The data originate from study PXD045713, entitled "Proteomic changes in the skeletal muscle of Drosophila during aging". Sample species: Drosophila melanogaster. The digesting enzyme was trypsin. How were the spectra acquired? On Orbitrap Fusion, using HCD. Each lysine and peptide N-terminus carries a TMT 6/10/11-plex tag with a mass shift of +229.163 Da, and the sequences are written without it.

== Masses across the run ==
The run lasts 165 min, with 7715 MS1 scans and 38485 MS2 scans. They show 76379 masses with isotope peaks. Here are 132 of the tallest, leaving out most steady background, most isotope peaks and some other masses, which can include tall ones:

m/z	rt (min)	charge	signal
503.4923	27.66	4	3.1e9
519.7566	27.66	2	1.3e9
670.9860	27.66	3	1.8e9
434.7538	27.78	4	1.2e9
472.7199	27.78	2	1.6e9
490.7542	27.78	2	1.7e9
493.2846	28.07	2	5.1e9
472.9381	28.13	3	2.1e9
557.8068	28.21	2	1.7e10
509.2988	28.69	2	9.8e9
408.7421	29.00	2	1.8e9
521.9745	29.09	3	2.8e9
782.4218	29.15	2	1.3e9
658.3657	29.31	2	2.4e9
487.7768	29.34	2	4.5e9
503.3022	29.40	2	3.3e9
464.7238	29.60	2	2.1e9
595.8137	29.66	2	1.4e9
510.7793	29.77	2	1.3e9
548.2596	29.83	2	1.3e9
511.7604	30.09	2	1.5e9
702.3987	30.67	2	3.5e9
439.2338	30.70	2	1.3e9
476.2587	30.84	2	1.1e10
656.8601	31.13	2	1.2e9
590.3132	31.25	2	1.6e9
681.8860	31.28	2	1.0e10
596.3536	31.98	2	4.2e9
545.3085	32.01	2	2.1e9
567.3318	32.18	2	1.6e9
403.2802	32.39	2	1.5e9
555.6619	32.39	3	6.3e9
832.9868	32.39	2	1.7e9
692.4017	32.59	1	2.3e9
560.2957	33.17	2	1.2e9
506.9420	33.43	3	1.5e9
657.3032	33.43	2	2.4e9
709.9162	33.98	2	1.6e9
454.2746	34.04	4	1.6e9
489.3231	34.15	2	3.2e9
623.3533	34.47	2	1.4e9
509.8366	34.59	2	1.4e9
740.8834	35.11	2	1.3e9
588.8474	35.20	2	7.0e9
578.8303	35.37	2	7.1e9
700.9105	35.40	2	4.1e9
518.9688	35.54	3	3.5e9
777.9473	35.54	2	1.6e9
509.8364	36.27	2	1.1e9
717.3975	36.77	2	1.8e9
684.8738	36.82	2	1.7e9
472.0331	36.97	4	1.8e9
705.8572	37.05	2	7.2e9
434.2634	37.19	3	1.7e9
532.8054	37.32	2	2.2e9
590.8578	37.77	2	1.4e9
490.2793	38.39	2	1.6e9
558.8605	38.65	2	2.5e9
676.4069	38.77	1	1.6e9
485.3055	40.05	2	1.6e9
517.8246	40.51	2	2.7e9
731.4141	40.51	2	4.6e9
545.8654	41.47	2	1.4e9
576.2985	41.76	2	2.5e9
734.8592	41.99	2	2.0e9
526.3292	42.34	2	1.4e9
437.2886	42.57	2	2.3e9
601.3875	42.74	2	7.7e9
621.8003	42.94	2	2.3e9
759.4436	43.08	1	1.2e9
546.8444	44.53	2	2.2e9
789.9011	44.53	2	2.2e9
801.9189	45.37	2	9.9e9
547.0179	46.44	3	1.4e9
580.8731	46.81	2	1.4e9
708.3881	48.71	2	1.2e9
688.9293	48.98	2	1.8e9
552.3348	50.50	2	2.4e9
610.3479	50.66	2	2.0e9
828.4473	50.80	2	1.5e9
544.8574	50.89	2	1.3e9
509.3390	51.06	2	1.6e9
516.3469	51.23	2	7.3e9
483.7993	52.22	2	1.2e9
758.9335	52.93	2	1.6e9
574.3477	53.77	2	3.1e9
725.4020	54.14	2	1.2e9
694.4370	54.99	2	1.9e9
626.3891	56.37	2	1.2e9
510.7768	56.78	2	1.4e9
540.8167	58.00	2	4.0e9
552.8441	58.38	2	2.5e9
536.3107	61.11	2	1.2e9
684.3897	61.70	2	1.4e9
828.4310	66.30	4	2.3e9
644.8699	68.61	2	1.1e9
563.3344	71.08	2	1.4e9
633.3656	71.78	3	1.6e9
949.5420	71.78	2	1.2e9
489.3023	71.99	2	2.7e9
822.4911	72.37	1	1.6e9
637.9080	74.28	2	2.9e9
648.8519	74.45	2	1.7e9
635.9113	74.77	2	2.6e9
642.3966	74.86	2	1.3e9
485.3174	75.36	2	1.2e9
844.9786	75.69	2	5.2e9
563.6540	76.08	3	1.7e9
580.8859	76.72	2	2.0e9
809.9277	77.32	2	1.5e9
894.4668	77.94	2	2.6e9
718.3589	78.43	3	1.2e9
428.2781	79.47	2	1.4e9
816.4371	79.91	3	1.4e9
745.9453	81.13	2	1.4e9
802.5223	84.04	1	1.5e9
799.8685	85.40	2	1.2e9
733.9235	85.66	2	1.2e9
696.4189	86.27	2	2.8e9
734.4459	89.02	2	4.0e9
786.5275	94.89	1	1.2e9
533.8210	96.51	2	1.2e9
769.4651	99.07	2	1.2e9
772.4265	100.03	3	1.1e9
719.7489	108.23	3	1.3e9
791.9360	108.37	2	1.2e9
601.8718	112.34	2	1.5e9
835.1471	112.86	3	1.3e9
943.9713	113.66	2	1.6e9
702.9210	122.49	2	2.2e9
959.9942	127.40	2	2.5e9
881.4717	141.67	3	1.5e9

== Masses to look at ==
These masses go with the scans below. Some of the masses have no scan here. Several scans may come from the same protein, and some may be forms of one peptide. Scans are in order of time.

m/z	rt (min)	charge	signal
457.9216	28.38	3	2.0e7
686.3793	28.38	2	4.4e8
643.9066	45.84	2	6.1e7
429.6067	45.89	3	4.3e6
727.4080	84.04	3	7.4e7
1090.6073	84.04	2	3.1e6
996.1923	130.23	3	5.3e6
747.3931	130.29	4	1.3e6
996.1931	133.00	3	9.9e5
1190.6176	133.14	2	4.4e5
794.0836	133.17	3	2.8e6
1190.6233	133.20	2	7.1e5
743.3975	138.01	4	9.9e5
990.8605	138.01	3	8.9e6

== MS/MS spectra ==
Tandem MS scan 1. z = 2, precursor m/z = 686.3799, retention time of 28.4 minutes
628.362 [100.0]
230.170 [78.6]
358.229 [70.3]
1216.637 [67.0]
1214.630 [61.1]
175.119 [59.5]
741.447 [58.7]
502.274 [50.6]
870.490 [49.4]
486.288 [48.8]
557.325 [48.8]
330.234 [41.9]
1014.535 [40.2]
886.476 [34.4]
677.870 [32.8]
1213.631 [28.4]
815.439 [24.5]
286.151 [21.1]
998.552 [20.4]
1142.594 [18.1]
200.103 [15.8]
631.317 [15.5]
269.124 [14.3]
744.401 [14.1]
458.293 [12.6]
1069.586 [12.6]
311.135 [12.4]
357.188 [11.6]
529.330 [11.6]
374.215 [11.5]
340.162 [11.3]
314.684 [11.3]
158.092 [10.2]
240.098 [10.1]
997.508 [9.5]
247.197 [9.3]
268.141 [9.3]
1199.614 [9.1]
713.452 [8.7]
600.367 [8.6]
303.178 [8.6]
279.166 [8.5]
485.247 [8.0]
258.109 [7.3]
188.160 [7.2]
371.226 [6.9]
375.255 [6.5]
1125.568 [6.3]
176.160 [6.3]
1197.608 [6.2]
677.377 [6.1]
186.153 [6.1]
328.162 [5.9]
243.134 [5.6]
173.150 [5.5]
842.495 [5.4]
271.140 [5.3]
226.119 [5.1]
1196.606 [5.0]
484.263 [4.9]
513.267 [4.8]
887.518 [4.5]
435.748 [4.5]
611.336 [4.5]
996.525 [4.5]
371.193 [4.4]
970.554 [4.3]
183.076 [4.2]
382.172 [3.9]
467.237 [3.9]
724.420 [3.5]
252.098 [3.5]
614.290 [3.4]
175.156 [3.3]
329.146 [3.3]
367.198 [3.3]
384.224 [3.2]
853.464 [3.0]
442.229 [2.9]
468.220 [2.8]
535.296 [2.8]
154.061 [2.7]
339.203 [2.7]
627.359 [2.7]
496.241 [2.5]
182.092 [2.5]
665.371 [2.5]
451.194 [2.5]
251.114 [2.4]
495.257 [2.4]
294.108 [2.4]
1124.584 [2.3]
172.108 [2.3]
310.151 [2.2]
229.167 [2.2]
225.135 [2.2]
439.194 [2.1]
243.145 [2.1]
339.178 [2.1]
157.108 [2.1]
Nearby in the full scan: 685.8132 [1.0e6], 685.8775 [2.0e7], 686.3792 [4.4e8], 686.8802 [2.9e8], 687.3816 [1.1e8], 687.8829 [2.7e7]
Matched peaks:
- 175.119: y1 +R
- 303.178: y2 +Q
- 374.215: y3 +A
- 502.274: y4 +Q
- 631.317: y5 +E
- 744.401: y6 +I
- 815.439: y7 +A
- 886.476: y8 +A
- 1014.535: y9 +Q
- 358.229: b1 +Q
- 486.288: b2 +Q
- 557.325: b3 +A
- 628.362: b4 +A
- 741.447: b5 +I
- 870.490: b6 +E
- 998.552: b7 +Q
- 1069.586: b8 +A
- 157.108: y1-H2O
- 158.092: y1-NH3
- 286.151: y2-NH3
- 357.188: y3-NH3
- 484.263: y4-H2O
- 485.247: y4-NH3
- 614.290: y5-NH3
- 996.525: y9-H2O
- 997.508: y9-NH3
- 611.336: b4-NH3
- 724.420: b5-NH3
- 853.464: b6-NH3
- 330.234: a1
- 458.293: a2
- 529.330: a3
- 600.367: a4
- 713.452: a5
- 842.495: a6
- 970.554: a7
- 677.377: prec-H2O²⁺
- 677.870: prec-NH3²⁺
- 172.108: int. QA-CO
- 200.103: int. QA
- 240.098: int. EQ-H2O
- 243.134: int. IE
- 258.109: int. EQ
- 271.140: int. QAA
- 311.135: int. EQA-H2O
- 328.162: int. QAQ
- 329.146: int. EQA
- 371.193: int. IEQ
- 384.224: int. QAAI
- 442.229: int. AIEQ
- 230.170: intact tag
Peptide call: QQAAIEQAQR (99%)
Protein: a variant or close relative of Titin (sls, Q9I7U4)

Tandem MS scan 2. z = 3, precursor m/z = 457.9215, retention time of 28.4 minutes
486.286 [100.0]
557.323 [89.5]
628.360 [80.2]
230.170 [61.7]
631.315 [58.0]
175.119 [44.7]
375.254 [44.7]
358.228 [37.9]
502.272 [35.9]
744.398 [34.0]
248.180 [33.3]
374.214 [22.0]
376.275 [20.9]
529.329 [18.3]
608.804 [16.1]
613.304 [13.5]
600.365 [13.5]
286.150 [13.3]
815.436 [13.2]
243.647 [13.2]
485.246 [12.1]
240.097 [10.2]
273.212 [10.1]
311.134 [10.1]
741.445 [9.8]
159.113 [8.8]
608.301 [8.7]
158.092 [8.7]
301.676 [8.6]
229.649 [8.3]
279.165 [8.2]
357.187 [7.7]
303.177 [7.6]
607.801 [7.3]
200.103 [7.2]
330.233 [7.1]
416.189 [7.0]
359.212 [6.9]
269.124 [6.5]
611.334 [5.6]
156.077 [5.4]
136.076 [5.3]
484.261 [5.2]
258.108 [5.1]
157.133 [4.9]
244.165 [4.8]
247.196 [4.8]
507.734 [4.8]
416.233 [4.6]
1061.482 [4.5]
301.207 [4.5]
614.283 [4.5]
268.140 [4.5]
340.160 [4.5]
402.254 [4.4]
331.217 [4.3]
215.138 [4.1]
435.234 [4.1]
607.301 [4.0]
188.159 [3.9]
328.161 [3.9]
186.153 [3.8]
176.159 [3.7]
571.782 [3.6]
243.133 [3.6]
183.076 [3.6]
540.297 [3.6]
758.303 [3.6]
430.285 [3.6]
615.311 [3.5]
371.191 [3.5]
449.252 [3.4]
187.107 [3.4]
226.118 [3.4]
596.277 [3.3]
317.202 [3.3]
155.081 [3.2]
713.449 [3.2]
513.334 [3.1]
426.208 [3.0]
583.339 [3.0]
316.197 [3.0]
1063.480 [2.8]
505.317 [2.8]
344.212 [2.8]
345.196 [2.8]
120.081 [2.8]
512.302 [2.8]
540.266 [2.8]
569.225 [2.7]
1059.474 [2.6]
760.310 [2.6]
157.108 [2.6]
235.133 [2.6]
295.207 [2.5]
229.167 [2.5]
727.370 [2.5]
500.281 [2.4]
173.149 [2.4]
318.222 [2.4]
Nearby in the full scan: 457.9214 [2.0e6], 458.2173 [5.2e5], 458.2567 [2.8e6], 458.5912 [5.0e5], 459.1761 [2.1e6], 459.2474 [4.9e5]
Same neutral mass as scan 1, in a different charge state and at about the same time. Shared peaks include scan 1's b5, y1, y2, y3, y4, y5, y6 and y7.
Matched peaks:
- 175.119: y1 +R
- 303.177: y2 +Q
- 374.214: y3 +A
- 502.272: y4 +Q
- 631.315: y5 +E
- 744.398: y6 +I
- 815.436: y7 +A
- 358.228: b1 +Q
- 486.286: b2 +Q
- 557.323: b3 +A
- 628.360: b4 +A
- 741.445: b5 +I
- 157.108: y1-H2O
- 158.092: y1-NH3
- 286.150: y2-NH3
- 357.187: y3-NH3
- 484.261: y4-H2O
- 485.246: y4-NH3
- 613.304: y5-H2O
- 614.283: y5-NH3
- 727.370: y6-NH3
- 540.297: b3-NH3
- 611.334: b4-NH3
- 330.233: a1
- 529.329: a3
- 600.365: a4
- 713.449: a5
- 200.103: int. QA
- 215.138: int. IE-CO
- 240.097: int. EQ-H2O
- 243.133: int. IE
- 258.108: int. EQ
- 328.161: int. QAQ
- 371.191: int. IEQ
- 230.170: intact tag
Peptide call: QQAAIEQAQR (99%)
Protein: a variant or close relative of Titin (sls, Q9I7U4)

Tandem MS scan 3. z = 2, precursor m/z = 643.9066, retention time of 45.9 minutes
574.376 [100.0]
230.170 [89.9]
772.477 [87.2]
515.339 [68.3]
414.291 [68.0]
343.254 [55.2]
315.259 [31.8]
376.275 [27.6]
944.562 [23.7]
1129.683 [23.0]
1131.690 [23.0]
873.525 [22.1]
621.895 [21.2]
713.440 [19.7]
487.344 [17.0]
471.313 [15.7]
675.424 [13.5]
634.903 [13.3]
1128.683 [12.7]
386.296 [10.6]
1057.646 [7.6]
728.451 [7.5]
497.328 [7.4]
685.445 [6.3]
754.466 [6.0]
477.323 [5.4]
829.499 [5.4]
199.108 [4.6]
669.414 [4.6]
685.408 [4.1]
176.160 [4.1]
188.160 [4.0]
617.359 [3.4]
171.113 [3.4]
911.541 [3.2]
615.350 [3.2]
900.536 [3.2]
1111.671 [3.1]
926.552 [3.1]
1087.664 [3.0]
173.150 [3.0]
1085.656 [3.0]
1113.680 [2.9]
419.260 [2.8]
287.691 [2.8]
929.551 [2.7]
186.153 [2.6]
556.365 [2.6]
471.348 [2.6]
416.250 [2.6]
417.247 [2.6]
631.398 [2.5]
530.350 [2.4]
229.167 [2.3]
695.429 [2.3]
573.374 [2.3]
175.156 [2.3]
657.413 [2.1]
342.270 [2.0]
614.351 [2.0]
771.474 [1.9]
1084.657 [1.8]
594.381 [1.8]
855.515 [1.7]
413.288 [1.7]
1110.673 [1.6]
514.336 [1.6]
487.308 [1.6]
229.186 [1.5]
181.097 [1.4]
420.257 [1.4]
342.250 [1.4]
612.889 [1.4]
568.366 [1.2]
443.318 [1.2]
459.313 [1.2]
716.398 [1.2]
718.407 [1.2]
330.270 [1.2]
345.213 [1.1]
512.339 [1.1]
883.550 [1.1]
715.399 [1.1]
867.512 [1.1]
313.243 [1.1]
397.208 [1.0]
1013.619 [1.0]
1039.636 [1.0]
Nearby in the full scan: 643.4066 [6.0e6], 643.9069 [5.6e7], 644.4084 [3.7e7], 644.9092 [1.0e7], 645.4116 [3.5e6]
Matched peaks:
- 376.275: y1 +K
- 477.323: y2 +T
- 574.376: y3 +P
- 675.424: y4 +T
- 772.477: y5 +P
- 873.525: y6 +T
- 944.562: y7 +A
- 343.254: b1 +L
- 414.291: b2 +A
- 515.339: b3 +T
- 713.440: b5 +PT
- 911.541: b7 +PT
- 459.313: y2-H2O
- 556.365: y3-H2O
- 657.413: y4-H2O
- 754.466: y5-H2O
- 855.515: y6-H2O
- 926.552: y7-H2O
- 497.328: b3-H2O
- 594.381: b4-H2O
- 695.429: b5-H2O
- 315.259: a1
- 386.296: a2
- 487.344: a3
- 685.445: a5
- 883.550: a7
- 634.903: prec-H2O²⁺
- 171.113: int. TP-CO
- 181.097: int. TP-H2O
- 199.108: int. TP
- 397.208: int. TPTP
- 230.170: intact tag
Peptide call: LATPTPTK (99%)
Protein: a variant or close relative of Titin (sls, Q9I7U4)

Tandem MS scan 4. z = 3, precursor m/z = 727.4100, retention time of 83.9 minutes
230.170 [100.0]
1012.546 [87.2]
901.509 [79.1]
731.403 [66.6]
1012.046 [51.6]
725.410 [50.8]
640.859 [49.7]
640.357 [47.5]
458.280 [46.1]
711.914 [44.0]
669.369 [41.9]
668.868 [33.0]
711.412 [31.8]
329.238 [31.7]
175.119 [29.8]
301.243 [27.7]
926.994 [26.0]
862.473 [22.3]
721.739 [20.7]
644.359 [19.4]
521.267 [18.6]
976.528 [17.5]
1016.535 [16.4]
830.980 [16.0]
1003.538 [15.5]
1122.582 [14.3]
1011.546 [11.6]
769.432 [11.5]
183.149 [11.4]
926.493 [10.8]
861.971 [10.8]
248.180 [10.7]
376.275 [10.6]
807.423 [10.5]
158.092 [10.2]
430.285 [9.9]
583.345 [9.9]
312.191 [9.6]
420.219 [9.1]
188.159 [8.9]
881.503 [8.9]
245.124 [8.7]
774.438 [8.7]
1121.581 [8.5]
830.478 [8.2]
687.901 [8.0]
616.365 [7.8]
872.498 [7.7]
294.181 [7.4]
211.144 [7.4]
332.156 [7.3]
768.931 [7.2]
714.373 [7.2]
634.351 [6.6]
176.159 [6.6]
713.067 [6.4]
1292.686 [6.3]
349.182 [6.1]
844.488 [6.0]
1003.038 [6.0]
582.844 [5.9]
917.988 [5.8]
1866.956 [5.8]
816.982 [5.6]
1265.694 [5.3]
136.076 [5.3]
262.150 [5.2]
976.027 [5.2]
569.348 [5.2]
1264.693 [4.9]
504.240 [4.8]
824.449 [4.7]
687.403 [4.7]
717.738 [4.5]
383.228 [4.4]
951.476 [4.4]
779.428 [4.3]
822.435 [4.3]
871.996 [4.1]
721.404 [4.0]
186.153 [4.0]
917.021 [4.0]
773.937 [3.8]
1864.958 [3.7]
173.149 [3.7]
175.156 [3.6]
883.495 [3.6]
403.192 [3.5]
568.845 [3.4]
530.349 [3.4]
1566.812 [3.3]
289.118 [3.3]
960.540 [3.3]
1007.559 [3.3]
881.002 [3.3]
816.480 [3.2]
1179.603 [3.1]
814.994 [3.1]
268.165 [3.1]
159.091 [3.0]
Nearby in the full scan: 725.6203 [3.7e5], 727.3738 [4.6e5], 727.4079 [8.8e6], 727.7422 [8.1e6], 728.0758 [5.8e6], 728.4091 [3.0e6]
Matched peaks:
- 175.119: y1 +R
- 262.150: y2 +S
- 349.182: y3 +S
- 420.219: y4 +A
- 521.267: y5 +T
- 634.351: y6 +I
- 731.403: y7 +P
- 844.488: y8 +L
- 901.509: y9 +G
- 1016.535: y10 +D
- 687.403: y11²⁺ +K
- 768.931: y12²⁺ +Y
- 861.971: y13²⁺ +W
- 926.493: y14²⁺ +E
- 329.238: b1 +V
- 458.280: b2 +E
- 644.359: b3 +W
- 807.423: b4 +Y
- 582.844: b5²⁺ +K
- 640.357: b6²⁺ +D
- 668.868: b7²⁺ +G
- 725.410: b8²⁺ +L
- 773.937: b9²⁺ +P
- 830.478: b10²⁺ +I
- 881.002: b11²⁺ +T
- 158.092: y1-NH3
- 245.124: y2-NH3
- 332.156: y3-NH3
- 403.192: y4-NH3
- 504.240: y5-NH3
- 714.373: y7-NH3
- 883.495: y9-H2O
- 871.996: b11-H2O²⁺
- 301.243: a1
- 430.285: a2
- 616.365: a3
- 779.428: a4
- 721.404: prec-H2O³⁺
- 721.739: prec-NH3³⁺
- 183.149: int. LP-CO
- 211.144: int. LP
- 268.165: int. GLP
- 294.181: int. PIT-H2O
- 312.191: int. PIT
- 383.228: int. PITA
- 822.435: int. WYKD
- 136.076: imm(Y)
- 159.091: imm(W)
- 230.170: intact tag
- 640.859: b6²⁺ M+1
- 669.369: b7²⁺ M+1
- 769.432: y12²⁺ M+1
- 830.980: b10²⁺ M+1
- 862.473: y13²⁺ M+1
- 872.498: b11-H2O²⁺ M+1
Peptide call: VEWYKDGLPITASSR (99%)
Protein: Titin (sls, Q9I7U4)

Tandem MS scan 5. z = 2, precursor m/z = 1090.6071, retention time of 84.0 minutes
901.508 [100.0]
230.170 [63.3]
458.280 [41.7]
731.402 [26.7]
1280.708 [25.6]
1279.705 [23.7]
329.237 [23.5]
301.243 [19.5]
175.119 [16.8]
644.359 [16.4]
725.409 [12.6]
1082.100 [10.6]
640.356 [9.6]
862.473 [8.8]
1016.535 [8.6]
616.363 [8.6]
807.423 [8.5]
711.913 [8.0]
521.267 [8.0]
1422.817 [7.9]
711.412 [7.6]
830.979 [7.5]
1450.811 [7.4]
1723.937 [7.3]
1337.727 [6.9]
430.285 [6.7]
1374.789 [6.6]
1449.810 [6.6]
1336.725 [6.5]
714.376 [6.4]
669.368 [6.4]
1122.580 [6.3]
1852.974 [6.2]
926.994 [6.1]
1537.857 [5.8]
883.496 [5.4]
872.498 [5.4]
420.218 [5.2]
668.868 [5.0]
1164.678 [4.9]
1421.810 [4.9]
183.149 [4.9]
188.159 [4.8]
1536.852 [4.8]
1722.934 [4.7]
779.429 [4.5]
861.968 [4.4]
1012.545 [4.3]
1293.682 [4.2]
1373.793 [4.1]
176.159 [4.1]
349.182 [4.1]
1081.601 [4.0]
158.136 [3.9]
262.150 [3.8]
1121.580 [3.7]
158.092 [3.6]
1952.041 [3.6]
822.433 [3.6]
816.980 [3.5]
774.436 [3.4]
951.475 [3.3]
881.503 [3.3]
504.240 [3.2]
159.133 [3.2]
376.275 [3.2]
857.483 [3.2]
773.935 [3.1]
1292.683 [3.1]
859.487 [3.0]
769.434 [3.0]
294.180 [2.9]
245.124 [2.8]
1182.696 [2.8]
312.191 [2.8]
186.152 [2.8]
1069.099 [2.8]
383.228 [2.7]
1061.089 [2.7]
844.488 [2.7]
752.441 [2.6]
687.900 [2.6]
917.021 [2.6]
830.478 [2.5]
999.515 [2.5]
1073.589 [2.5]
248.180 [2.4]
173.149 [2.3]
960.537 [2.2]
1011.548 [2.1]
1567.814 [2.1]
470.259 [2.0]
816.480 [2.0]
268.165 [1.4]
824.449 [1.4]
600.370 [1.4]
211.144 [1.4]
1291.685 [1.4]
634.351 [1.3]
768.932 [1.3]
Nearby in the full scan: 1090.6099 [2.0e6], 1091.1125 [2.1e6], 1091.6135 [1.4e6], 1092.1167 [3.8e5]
The same neutral mass as scan 4, at another charge and at about the same time. The peaks in common include scan 4's y5, y6, y7, y8, y9, y10, y12²⁺ and y13²⁺.
Matched peaks:
- 175.119: y1 +R
- 262.150: y2 +S
- 349.182: y3 +S
- 420.218: y4 +A
- 521.267: y5 +T
- 634.351: y6 +I
- 731.402: y7 +P
- 844.488: y8 +L
- 901.508: y9 +G
- 1016.535: y10 +D
- 1373.793: y11 +K
- 1536.852: y12 +Y
- 768.932: y12²⁺
- 1722.934: y13 +W
- 861.968: y13²⁺
- 329.237: b1 +V
- 458.280: b2 +E
- 644.359: b3 +W
- 807.423: b4 +Y
- 1164.678: b5 +K
- 1279.705: b6 +D
- 1336.725: b7 +G
- 668.868: b7²⁺
- 1449.810: b8 +L
- 725.409: b8²⁺
- 773.935: b9²⁺ +P
- 830.478: b10²⁺ +I
- 158.092: y1-NH3
- 245.124: y2-NH3
- 504.240: y5-NH3
- 714.376: y7-NH3
- 883.496: y9-H2O
- 999.515: y10-NH3
- 301.243: a1
- 430.285: a2
- 616.363: a3
- 779.429: a4
- 1421.810: a8
- 1081.601: prec-H2O²⁺
- 1082.100: prec-NH3²⁺
- 183.149: int. LP-CO
- 211.144: int. LP
- 268.165: int. GLP
- 294.180: int. PIT-H2O
- 312.191: int. PIT
- 383.228: int. PITA
- 470.259: int. PITAS
- 822.433: int. WYKD
- 230.170: intact tag
- 669.368: b7²⁺ M+1
- 774.436: b9²⁺ M+1
- 862.473: y13²⁺ M+1
- 1280.708: b6 M+1
- 1337.727: b7 M+1
- 1374.789: y11 M+1
- 1422.817: a8 M+1
- 1450.811: b8 M+1
- 1537.857: y12 M+1
- 1723.937: y13 M+1
Peptide call: VEWYKDGLPITASSR (99%)
Protein: Titin (sls, Q9I7U4)

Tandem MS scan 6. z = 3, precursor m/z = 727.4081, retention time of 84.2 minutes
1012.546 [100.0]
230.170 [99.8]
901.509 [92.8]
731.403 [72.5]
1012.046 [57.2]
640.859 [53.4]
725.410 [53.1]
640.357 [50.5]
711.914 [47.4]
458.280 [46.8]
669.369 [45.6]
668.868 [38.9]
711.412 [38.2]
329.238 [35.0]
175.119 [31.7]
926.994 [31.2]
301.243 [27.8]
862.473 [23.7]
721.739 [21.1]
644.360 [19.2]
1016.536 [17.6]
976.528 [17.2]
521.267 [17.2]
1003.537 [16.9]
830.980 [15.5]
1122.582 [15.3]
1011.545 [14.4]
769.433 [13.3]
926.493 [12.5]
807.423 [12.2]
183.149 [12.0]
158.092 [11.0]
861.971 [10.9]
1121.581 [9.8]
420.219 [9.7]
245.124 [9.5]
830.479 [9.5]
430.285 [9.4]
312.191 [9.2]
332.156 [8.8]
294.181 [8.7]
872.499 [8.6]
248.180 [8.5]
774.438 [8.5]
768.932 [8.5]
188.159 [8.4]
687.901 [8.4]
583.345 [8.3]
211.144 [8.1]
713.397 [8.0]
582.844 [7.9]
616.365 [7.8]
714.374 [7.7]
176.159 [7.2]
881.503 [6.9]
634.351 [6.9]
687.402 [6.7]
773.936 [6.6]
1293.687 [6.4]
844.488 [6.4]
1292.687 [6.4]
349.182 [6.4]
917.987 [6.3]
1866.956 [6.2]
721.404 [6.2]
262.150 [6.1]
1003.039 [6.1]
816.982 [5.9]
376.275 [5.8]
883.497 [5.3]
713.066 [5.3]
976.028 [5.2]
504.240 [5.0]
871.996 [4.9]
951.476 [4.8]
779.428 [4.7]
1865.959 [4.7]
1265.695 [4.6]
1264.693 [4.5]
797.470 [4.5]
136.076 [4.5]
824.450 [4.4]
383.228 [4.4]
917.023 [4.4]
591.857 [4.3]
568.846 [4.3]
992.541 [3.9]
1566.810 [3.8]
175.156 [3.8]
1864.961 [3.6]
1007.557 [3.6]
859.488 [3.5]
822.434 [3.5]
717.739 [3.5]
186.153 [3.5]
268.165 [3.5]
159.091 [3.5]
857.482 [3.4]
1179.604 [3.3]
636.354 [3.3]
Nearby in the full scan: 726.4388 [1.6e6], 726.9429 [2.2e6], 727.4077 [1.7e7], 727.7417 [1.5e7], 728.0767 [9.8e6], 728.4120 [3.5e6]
Same neutral mass as scan 5, at another charge and at about the same time. The peaks in common include that scan's y5, y6, y7, y8, y9, y10, y12²⁺ and y13²⁺.
Matched peaks:
- 175.119: y1 +R
- 262.150: y2 +S
- 349.182: y3 +S
- 420.219: y4 +A
- 521.267: y5 +T
- 634.351: y6 +I
- 731.403: y7 +P
- 844.488: y8 +L
- 901.509: y9 +G
- 1016.536: y10 +D
- 687.402: y11²⁺ +K
- 768.932: y12²⁺ +Y
- 861.971: y13²⁺ +W
- 926.493: y14²⁺ +E
- 329.238: b1 +V
- 458.280: b2 +E
- 644.360: b3 +W
- 807.423: b4 +Y
- 582.844: b5²⁺ +K
- 640.357: b6²⁺ +D
- 668.868: b7²⁺ +G
- 725.410: b8²⁺ +L
- 773.936: b9²⁺ +P
- 830.479: b10²⁺ +I
- 158.092: y1-NH3
- 245.124: y2-NH3
- 332.156: y3-NH3
- 504.240: y5-NH3
- 713.397: y7-H2O
- 714.374: y7-NH3
- 883.497: y9-H2O
- 917.987: y14-NH3²⁺
- 871.996: b11-H2O²⁺
- 301.243: a1
- 430.285: a2
- 616.365: a3
- 779.428: a4
- 721.404: prec-H2O³⁺
- 721.739: prec-NH3³⁺
- 183.149: int. LP-CO
- 211.144: int. LP
- 268.165: int. GLP
- 294.181: int. PIT-H2O
- 312.191: int. PIT
- 383.228: int. PITA
- 636.354: int. YKD
- 822.434: int. WYKD
- 136.076: imm(Y)
- 159.091: imm(W)
- 230.170: intact tag
- 583.345: b5²⁺ M+1
- 640.859: b6²⁺ M+1
- 669.369: b7²⁺ M+1
- 687.901: y11²⁺ M+1
- 769.433: y12²⁺ M+1
- 774.438: b9²⁺ M+1
- 830.980: b10²⁺ M+1
- 872.499: b11-H2O²⁺ M+1
Peptide call: VEWYKDGLPITASSR (99%)
Protein: Titin (sls, Q9I7U4)

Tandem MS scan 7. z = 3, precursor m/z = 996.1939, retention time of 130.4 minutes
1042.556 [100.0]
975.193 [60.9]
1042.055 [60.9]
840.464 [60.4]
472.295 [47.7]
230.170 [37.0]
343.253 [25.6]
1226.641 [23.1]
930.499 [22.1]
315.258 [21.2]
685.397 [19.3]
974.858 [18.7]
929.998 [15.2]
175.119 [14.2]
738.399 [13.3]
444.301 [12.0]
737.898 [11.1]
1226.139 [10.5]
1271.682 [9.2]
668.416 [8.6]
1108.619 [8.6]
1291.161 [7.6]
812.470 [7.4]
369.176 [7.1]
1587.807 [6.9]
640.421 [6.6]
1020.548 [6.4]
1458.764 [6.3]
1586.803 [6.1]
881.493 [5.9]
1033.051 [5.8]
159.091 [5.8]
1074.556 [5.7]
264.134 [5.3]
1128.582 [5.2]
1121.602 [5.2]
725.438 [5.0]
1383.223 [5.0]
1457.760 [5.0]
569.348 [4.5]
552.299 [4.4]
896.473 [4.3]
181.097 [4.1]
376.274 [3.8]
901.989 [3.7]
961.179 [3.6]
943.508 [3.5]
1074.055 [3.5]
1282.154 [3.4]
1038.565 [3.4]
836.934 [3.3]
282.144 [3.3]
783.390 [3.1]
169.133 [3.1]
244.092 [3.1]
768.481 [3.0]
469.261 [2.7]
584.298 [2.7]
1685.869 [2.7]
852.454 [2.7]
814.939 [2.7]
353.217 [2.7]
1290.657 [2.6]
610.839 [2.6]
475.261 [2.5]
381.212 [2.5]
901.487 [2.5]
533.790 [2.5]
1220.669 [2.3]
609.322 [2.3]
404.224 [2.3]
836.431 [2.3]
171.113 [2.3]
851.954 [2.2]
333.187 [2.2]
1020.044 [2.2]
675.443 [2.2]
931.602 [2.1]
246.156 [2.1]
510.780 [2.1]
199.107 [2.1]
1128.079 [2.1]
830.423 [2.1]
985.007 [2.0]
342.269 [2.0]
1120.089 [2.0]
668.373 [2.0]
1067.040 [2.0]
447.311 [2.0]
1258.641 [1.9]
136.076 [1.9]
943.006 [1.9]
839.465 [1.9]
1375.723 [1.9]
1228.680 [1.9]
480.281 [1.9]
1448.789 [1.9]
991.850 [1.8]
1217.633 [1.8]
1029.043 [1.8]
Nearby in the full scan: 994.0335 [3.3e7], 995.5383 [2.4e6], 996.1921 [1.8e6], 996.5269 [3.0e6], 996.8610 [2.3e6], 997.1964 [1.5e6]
Matched peaks:
- 175.119: y1 +R
- 246.156: y2 +A
- 333.187: y3 +S
- 404.224: y4 +A
- 475.261: y5 +A
- 685.397: y7 +PL
- 737.898: y13²⁺
- 851.954: y15²⁺ +VE
- 901.487: y16²⁺ +V
- 1074.055: y19²⁺ +PTM(+15.99)
- 343.253: b1 +I
- 472.295: b2 +E
- 569.348: b3 +P
- 668.416: b4 +V
- 725.438: b5 +G
- 840.464: b6 +D
- 1038.565: b8 +PT
- 668.373: y7-NH3
- 881.493: y9-NH3
- 1108.619: y11-NH3
- 1271.682: y12-NH3
- 1457.760: y13-NH3
- 1586.803: y14-NH3
- 1685.869: y15-NH3
- 1042.055: y19-CH4SO²⁺
- 1020.548: b8-H2O
- 1121.602: b9-CH4SO
- 1220.669: b10-CH4SO
- 1448.789: b12-CH4SO
- 315.258: a1
- 444.301: a2
- 640.421: a4
- 812.470: a6
- 974.858: prec-CH4SO³⁺
- 353.217: int. PLAA
- 369.176: int. PVGD
- 136.076: imm(Y)
- 159.091: imm(W)
- 230.170: intact tag
- 738.399: y13²⁺ M+1
- 852.454: y15²⁺ M+1
- 901.989: y16²⁺ M+1
- 975.193: prec-CH4SO³⁺ M+1
- 1042.556: y19-CH4SO²⁺ M+1
- 1074.556: y19²⁺ M+1
- 1458.764: y13-NH3 M+1
- 1587.807: y14-NH3 M+1
Peptide call: IEPVGDPTM(+15.99)VVEWYLNGRPLAASAR (99%)
Protein: Titin (sls, Q9I7U4)

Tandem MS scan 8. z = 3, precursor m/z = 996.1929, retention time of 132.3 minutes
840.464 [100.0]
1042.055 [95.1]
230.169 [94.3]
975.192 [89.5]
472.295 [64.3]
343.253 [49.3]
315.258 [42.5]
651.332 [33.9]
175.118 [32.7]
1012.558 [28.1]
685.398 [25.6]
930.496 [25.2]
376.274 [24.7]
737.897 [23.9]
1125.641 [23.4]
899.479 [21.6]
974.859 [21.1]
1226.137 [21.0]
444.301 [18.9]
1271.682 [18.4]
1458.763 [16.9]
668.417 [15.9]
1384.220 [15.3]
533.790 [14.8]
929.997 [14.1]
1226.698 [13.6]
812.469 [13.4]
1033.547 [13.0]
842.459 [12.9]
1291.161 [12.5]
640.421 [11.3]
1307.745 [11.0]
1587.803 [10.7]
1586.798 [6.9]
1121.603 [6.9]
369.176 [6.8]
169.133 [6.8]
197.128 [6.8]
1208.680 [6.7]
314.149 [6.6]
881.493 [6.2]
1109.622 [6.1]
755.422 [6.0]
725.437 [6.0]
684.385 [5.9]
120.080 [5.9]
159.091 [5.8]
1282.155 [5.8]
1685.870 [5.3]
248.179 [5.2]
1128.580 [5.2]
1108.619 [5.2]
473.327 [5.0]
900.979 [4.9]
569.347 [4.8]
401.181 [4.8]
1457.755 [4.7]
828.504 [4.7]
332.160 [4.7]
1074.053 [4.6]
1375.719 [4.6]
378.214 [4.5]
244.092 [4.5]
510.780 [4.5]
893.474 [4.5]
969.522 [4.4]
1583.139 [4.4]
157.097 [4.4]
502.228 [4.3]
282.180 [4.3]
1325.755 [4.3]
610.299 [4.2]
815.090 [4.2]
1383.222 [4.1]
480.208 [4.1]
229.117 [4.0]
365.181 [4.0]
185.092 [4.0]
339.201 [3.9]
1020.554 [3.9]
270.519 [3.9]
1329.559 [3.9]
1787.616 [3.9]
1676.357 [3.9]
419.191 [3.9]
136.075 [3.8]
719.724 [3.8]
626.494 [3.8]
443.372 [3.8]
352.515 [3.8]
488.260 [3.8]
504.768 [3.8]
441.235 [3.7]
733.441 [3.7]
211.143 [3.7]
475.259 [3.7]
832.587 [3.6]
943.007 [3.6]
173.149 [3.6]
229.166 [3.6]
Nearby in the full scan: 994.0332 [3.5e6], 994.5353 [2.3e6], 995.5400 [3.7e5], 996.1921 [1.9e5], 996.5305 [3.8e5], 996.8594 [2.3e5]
Same precursor as scan 7, but 2 min later. Shared peaks include scan 7's b4, b5, b6, y1, y5, y7, y13²⁺ and y19²⁺.
Matched peaks:
- 175.118: y1 +R
- 475.259: y5
- 685.398: y7 +PL
- 1012.558: y10 +NGR
- 1125.641: y11 +L
- 737.897: y13²⁺ +WY
- 1074.053: y19²⁺
- 343.253: b1 +I
- 472.295: b2 +E
- 569.347: b3 +P
- 668.417: b4 +V
- 725.437: b5 +G
- 840.464: b6 +D
- 881.493: y9-NH3
- 1108.619: y11-NH3
- 1271.682: y12-NH3
- 1457.755: y13-NH3
- 1586.798: y14-NH3
- 1685.870: y15-NH3
- 1042.055: y19-CH4SO²⁺
- 1020.554: b8-H2O
- 1121.603: b9-CH4SO
- 315.258: a1
- 444.301: a2
- 640.421: a4
- 812.469: a6
- 974.859: prec-CH4SO³⁺
- 282.180: int. PLA
- 369.176: int. PVGD
- 136.075: imm(Y)
- 159.091: imm(W)
- 230.169: intact tag
- 1109.622: y11-NH3 M+1
- 1587.803: y14-NH3 M+1
Peptide call: IEPVGDPTM(+15.99)VVEWYLNGRPLAASAR (99%)
Protein: Titin (sls, Q9I7U4)

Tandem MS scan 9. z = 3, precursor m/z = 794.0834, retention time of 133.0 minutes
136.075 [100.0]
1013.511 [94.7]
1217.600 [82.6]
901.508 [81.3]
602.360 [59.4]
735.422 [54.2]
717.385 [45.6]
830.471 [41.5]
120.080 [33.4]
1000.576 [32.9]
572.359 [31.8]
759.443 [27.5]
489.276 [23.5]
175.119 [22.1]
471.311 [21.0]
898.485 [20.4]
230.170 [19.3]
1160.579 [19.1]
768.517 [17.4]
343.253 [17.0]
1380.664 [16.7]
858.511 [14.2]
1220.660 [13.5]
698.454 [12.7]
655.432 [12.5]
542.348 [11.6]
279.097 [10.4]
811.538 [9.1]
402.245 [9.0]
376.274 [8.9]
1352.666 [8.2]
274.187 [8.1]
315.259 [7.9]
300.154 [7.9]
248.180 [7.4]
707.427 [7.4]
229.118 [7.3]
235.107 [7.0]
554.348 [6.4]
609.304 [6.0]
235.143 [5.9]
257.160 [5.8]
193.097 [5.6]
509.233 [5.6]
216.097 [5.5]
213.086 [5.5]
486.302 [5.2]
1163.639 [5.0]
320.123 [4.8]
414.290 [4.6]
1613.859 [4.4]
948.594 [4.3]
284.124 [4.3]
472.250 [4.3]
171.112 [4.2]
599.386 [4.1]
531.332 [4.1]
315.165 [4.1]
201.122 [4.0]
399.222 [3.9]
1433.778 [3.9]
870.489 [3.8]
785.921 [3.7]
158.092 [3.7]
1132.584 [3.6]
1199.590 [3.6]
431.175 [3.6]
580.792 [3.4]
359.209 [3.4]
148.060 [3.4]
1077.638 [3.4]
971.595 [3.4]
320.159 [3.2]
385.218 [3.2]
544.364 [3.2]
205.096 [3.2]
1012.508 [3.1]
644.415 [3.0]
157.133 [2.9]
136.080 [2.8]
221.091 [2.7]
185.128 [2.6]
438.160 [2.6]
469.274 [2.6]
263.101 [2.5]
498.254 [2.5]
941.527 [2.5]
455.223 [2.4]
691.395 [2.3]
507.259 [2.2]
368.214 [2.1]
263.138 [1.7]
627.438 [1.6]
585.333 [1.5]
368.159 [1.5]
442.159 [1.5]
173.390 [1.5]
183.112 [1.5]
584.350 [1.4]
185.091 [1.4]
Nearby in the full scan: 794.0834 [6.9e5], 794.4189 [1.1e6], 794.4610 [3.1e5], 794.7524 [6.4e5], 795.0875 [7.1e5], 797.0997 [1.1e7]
Matched peaks:
- 175.119: y1 +R
- 274.187: y2 +V
- 402.245: y3 +Q
- 489.276: y4 +S
- 602.360: y5 +I
- 717.385: y6 +D
- 830.471: y7 +L
- 901.508: y8 +A
- 1000.576: y9 +V
- 1163.639: y10 +Y
- 1220.660: y11 +G
- 343.253: b1 +I
- 471.311: b2 +Q
- 572.359: b3 +T
- 735.422: b4 +Y
- 898.485: b5 +Y
- 1013.511: b6 +D
- 1160.579: b7 +F
- 1217.600: b8 +G
- 1380.664: b9 +Y
- 158.092: y1-NH3
- 257.160: y2-NH3
- 385.218: y3-NH3
- 472.250: y4-NH3
- 584.350: y5-H2O
- 585.333: y5-NH3
- 554.348: b3-H2O
- 1199.590: b8-H2O
- 315.259: a1
- 544.364: a3
- 707.427: a4
- 870.489: a5
- 1132.584: a7
- 1352.666: a9
- 157.133: int. AL-CO
- 171.112: int. VA
- 183.112: int. IS-H2O
- 185.128: int. AL
- 193.097: int. GY-CO
- 201.122: int. IS
- 205.096: int. FG
- 216.097: int. SQ
- 221.091: int. GY
- 229.118: int. LD
- 235.107: int. DF-CO
- 235.143: int. YV-CO
- 263.101: int. DF
- 263.138: int. YV
- 279.097: int. YD
- 300.154: int. ALD
- 315.165: int. SQV
- 320.123: int. DFG
- 320.159: int. GYV
- 368.159: int. FGY
- 399.222: int. VALD
- 442.159: int. YYD
- 120.080: imm(F)
- 136.075: imm(Y)
- 230.170: intact tag
Peptide call: IQTYYDFGYVALDISQVR (99%)
Protein: Titin (sls, Q9I7U4)

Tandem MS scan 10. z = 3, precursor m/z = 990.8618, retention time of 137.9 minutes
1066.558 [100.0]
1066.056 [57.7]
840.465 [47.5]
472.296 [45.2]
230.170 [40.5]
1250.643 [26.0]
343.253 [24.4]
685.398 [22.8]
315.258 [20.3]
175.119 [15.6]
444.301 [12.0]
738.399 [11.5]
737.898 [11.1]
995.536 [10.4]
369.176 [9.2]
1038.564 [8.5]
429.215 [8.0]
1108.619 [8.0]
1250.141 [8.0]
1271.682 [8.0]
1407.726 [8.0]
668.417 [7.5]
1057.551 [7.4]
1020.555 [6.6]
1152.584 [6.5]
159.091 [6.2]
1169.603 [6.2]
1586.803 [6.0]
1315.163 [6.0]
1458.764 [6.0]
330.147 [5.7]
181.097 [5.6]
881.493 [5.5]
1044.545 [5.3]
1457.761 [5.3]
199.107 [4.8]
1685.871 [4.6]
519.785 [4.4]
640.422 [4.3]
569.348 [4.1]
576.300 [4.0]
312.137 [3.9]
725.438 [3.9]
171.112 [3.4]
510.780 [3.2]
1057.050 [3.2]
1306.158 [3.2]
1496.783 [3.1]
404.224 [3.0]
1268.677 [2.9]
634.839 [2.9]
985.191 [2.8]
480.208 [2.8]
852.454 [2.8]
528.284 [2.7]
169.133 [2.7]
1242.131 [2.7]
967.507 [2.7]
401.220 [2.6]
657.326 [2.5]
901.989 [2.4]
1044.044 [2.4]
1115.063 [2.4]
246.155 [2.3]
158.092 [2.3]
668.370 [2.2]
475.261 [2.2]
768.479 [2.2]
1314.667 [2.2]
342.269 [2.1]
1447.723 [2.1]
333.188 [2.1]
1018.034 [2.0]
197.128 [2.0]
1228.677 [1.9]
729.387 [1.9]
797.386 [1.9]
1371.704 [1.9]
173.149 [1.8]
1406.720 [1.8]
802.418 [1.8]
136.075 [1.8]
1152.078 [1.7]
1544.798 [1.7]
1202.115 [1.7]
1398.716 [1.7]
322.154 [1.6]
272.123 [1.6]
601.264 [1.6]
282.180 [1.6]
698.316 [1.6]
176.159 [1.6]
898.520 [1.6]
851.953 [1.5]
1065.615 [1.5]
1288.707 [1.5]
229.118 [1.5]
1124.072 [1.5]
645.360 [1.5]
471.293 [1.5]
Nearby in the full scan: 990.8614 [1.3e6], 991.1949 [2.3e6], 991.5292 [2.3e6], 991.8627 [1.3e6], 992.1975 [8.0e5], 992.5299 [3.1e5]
Relative to scan 8, the neutral mass is about 15.99 Da lighter. The peaks in common include scan 8's b3, b4, b5, b6, y1, y5, y7 and y13²⁺. Shifted by that mass, divided by the ion's charge: scan 8's y19²⁺ to 1066.056.
Matched peaks:
- 175.119: y1 +R
- 246.155: y2 +A
- 333.188: y3 +S
- 404.224: y4 +A
- 475.261: y5 +A
- 685.398: y7 +PL
- 898.520: y9 +GR
- 1288.707: y12 +YLN
- 737.898: y13²⁺ +W
- 802.418: y14²⁺ +E
- 851.953: y15²⁺ +V
- 1066.056: y19²⁺
- 1152.078: y21²⁺ +GD
- 1250.141: y23²⁺ +PV
- 1314.667: y24²⁺ +E
- 343.253: b1 +I
- 472.296: b2 +E
- 569.348: b3 +P
- 668.417: b4 +V
- 725.438: b5 +G
- 840.465: b6 +D
- 1038.564: b8 +PT
- 1169.603: b9 +M
- 1268.677: b10 +V
- 1496.783: b12 +VE
- 158.092: y1-NH3
- 668.370: y7-NH3
- 881.493: y9-NH3
- 995.536: y10-NH3
- 1108.619: y11-NH3
- 1271.682: y12-NH3
- 1457.761: y13-NH3
- 729.387: y13-NH3²⁺
- 1586.803: y14-NH3
- 1685.871: y15-NH3
- 1057.050: y19-H2O²⁺
- 1057.551: y19-NH3²⁺
- 1115.063: y20-NH3²⁺
- 1306.158: y24-NH3²⁺
- 1020.555: b8-H2O
- 315.258: a1
- 444.301: a2
- 640.422: a4
- 985.191: prec-NH3³⁺
- 169.133: int. PV-CO
- 171.112: int. PT-CO
- 181.097: int. PT-H2O
- 197.128: int. PV
- 199.107: int. PT
- 229.118: int. VE
- 272.123: int. VGD
- 282.180: int. PLA
- 312.137: int. PTM-H2O
- 330.147: int. PTM
- 369.176: int. PVGD
- 429.215: int. PTMV
- 528.284: int. PTMVV
- 657.326: int. PTMVVE
- 136.075: imm(Y)
- 159.091: imm(W)
- 230.170: intact tag
- 738.399: y13²⁺ M+1
- 852.454: y15²⁺ M+1
- 1066.558: y19²⁺ M+1
- 1315.163: y24²⁺ M+1
- 1458.764: y13-NH3 M+1
Peptide call: IEPVGDPTMVVEWYLNGRPLAASAR (99%)
Protein: Titin (sls, Q9I7U4)

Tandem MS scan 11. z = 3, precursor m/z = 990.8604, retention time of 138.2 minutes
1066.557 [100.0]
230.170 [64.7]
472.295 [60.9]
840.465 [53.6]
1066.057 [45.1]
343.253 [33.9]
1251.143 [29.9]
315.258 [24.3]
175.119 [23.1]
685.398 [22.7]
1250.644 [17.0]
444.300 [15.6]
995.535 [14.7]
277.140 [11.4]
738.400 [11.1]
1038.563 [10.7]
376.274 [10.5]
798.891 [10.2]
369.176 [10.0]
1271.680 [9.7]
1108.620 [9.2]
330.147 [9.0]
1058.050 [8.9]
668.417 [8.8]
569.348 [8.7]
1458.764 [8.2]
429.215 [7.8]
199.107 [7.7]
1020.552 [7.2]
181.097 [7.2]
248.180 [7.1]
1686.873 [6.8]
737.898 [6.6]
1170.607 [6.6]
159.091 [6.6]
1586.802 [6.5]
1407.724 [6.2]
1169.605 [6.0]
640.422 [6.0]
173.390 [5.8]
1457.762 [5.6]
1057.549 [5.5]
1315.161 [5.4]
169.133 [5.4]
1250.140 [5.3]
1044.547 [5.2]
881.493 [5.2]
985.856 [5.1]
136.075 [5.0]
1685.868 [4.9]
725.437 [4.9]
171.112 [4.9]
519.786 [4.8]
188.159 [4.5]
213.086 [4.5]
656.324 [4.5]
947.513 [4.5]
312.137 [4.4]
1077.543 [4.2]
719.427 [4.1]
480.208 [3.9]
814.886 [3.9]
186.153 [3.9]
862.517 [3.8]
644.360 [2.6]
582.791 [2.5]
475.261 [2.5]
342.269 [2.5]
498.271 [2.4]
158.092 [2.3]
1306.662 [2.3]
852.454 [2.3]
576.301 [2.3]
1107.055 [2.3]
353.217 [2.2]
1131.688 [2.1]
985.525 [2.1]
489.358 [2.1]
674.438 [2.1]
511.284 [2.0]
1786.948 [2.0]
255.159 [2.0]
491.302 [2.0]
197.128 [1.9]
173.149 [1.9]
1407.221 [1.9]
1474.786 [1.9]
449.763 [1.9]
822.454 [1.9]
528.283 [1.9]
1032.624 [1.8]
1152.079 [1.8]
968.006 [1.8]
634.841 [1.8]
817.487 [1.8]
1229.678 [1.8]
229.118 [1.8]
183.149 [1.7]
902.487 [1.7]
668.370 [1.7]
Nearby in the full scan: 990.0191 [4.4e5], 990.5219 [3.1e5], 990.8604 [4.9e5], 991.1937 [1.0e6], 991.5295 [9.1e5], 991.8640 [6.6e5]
The same precursor as scan 10 and at about the same time. The peaks in common include scan 10's b9, y1, y5, y7, y13²⁺, y19²⁺, y21²⁺ and y23²⁺.
Matched peaks:
- 175.119: y1 +R
- 475.261: y5
- 685.398: y7 +PL
- 449.763: y9²⁺ +GR
- 1474.786: y13
- 737.898: y13²⁺
- 1066.057: y19²⁺
- 1152.079: y21²⁺ +GD
- 1250.140: y23²⁺ +PV
- 343.253: b1 +I
- 472.295: b2 +E
- 569.348: b3 +P
- 668.417: b4 +V
- 725.437: b5 +G
- 840.465: b6 +D
- 1038.563: b8 +PT
- 1169.605: b9 +M
- 158.092: y1-NH3
- 668.370: y7-NH3
- 881.493: y9-NH3
- 995.535: y10-NH3
- 498.271: y10-NH3²⁺
- 1108.620: y11-NH3
- 1271.680: y12-NH3
- 1457.762: y13-NH3
- 1586.802: y14-NH3
- 1685.868: y15-NH3
- 1057.549: y19-NH3²⁺
- 822.454: b6-H2O
- 1020.552: b8-H2O
- 315.258: a1
- 444.300: a2
- 640.422: a4
- 169.133: int. PV-CO
- 171.112: int. PT-CO
- 181.097: int. PT-H2O
- 197.128: int. PV
- 199.107: int. PT
- 213.086: int. DP
- 229.118: int. VE
- 312.137: int. PTM-H2O
- 330.147: int. PTM
- 353.217: int. PLAA
- 369.176: int. PVGD
- 429.215: int. PTMV
- 511.284: int. PLAASA
- 528.283: int. PTMVV
- 136.075: imm(Y)
- 159.091: imm(W)
- 230.170: intact tag
- 738.400: y13²⁺ M+1
- 1058.050: y19-NH3²⁺ M+1
- 1066.557: y19²⁺ M+1
- 1170.607: b9 M+1
- 1458.764: y13-NH3 M+1
- 1686.873: y15-NH3 M+1
Peptide call: IEPVGDPTMVVEWYLNGRPLAASAR (99%)
Protein: Titin (sls, Q9I7U4)

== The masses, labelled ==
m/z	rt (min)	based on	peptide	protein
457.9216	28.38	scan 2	QQAAIEQAQR	a variant or close relative of sls
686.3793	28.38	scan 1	QQAAIEQAQR	a variant or close relative of sls
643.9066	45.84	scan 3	LATPTPTK	a variant or close relative of sls
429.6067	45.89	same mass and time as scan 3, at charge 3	LATPTPTK	a variant or close relative of sls
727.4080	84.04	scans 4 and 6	VEWYKDGLPITASSR	sls
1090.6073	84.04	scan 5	VEWYKDGLPITASSR	sls
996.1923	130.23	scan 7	IEPVGDPTM(+15.99)VVEWYLNGRPLAASAR	sls
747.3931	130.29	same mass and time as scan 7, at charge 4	IEPVGDPTM(+15.99)VVEWYLNGRPLAASAR	sls
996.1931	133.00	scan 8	IEPVGDPTM(+15.99)VVEWYLNGRPLAASAR	sls
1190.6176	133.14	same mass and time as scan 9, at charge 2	IQTYYDFGYVALDISQVR	sls
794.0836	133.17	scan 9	IQTYYDFGYVALDISQVR	sls
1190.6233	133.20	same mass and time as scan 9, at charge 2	IQTYYDFGYVALDISQVR	sls
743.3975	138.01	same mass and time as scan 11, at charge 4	IEPVGDPTMVVEWYLNGRPLAASAR	sls
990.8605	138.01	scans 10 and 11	IEPVGDPTMVVEWYLNGRPLAASAR	sls

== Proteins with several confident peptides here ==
- Scans 1, 2, 3, 4, 5, 6, 7, 8, 9, 10 and 11: 5 peptides of Titin (sls, Q9I7U4) or of its close relatives.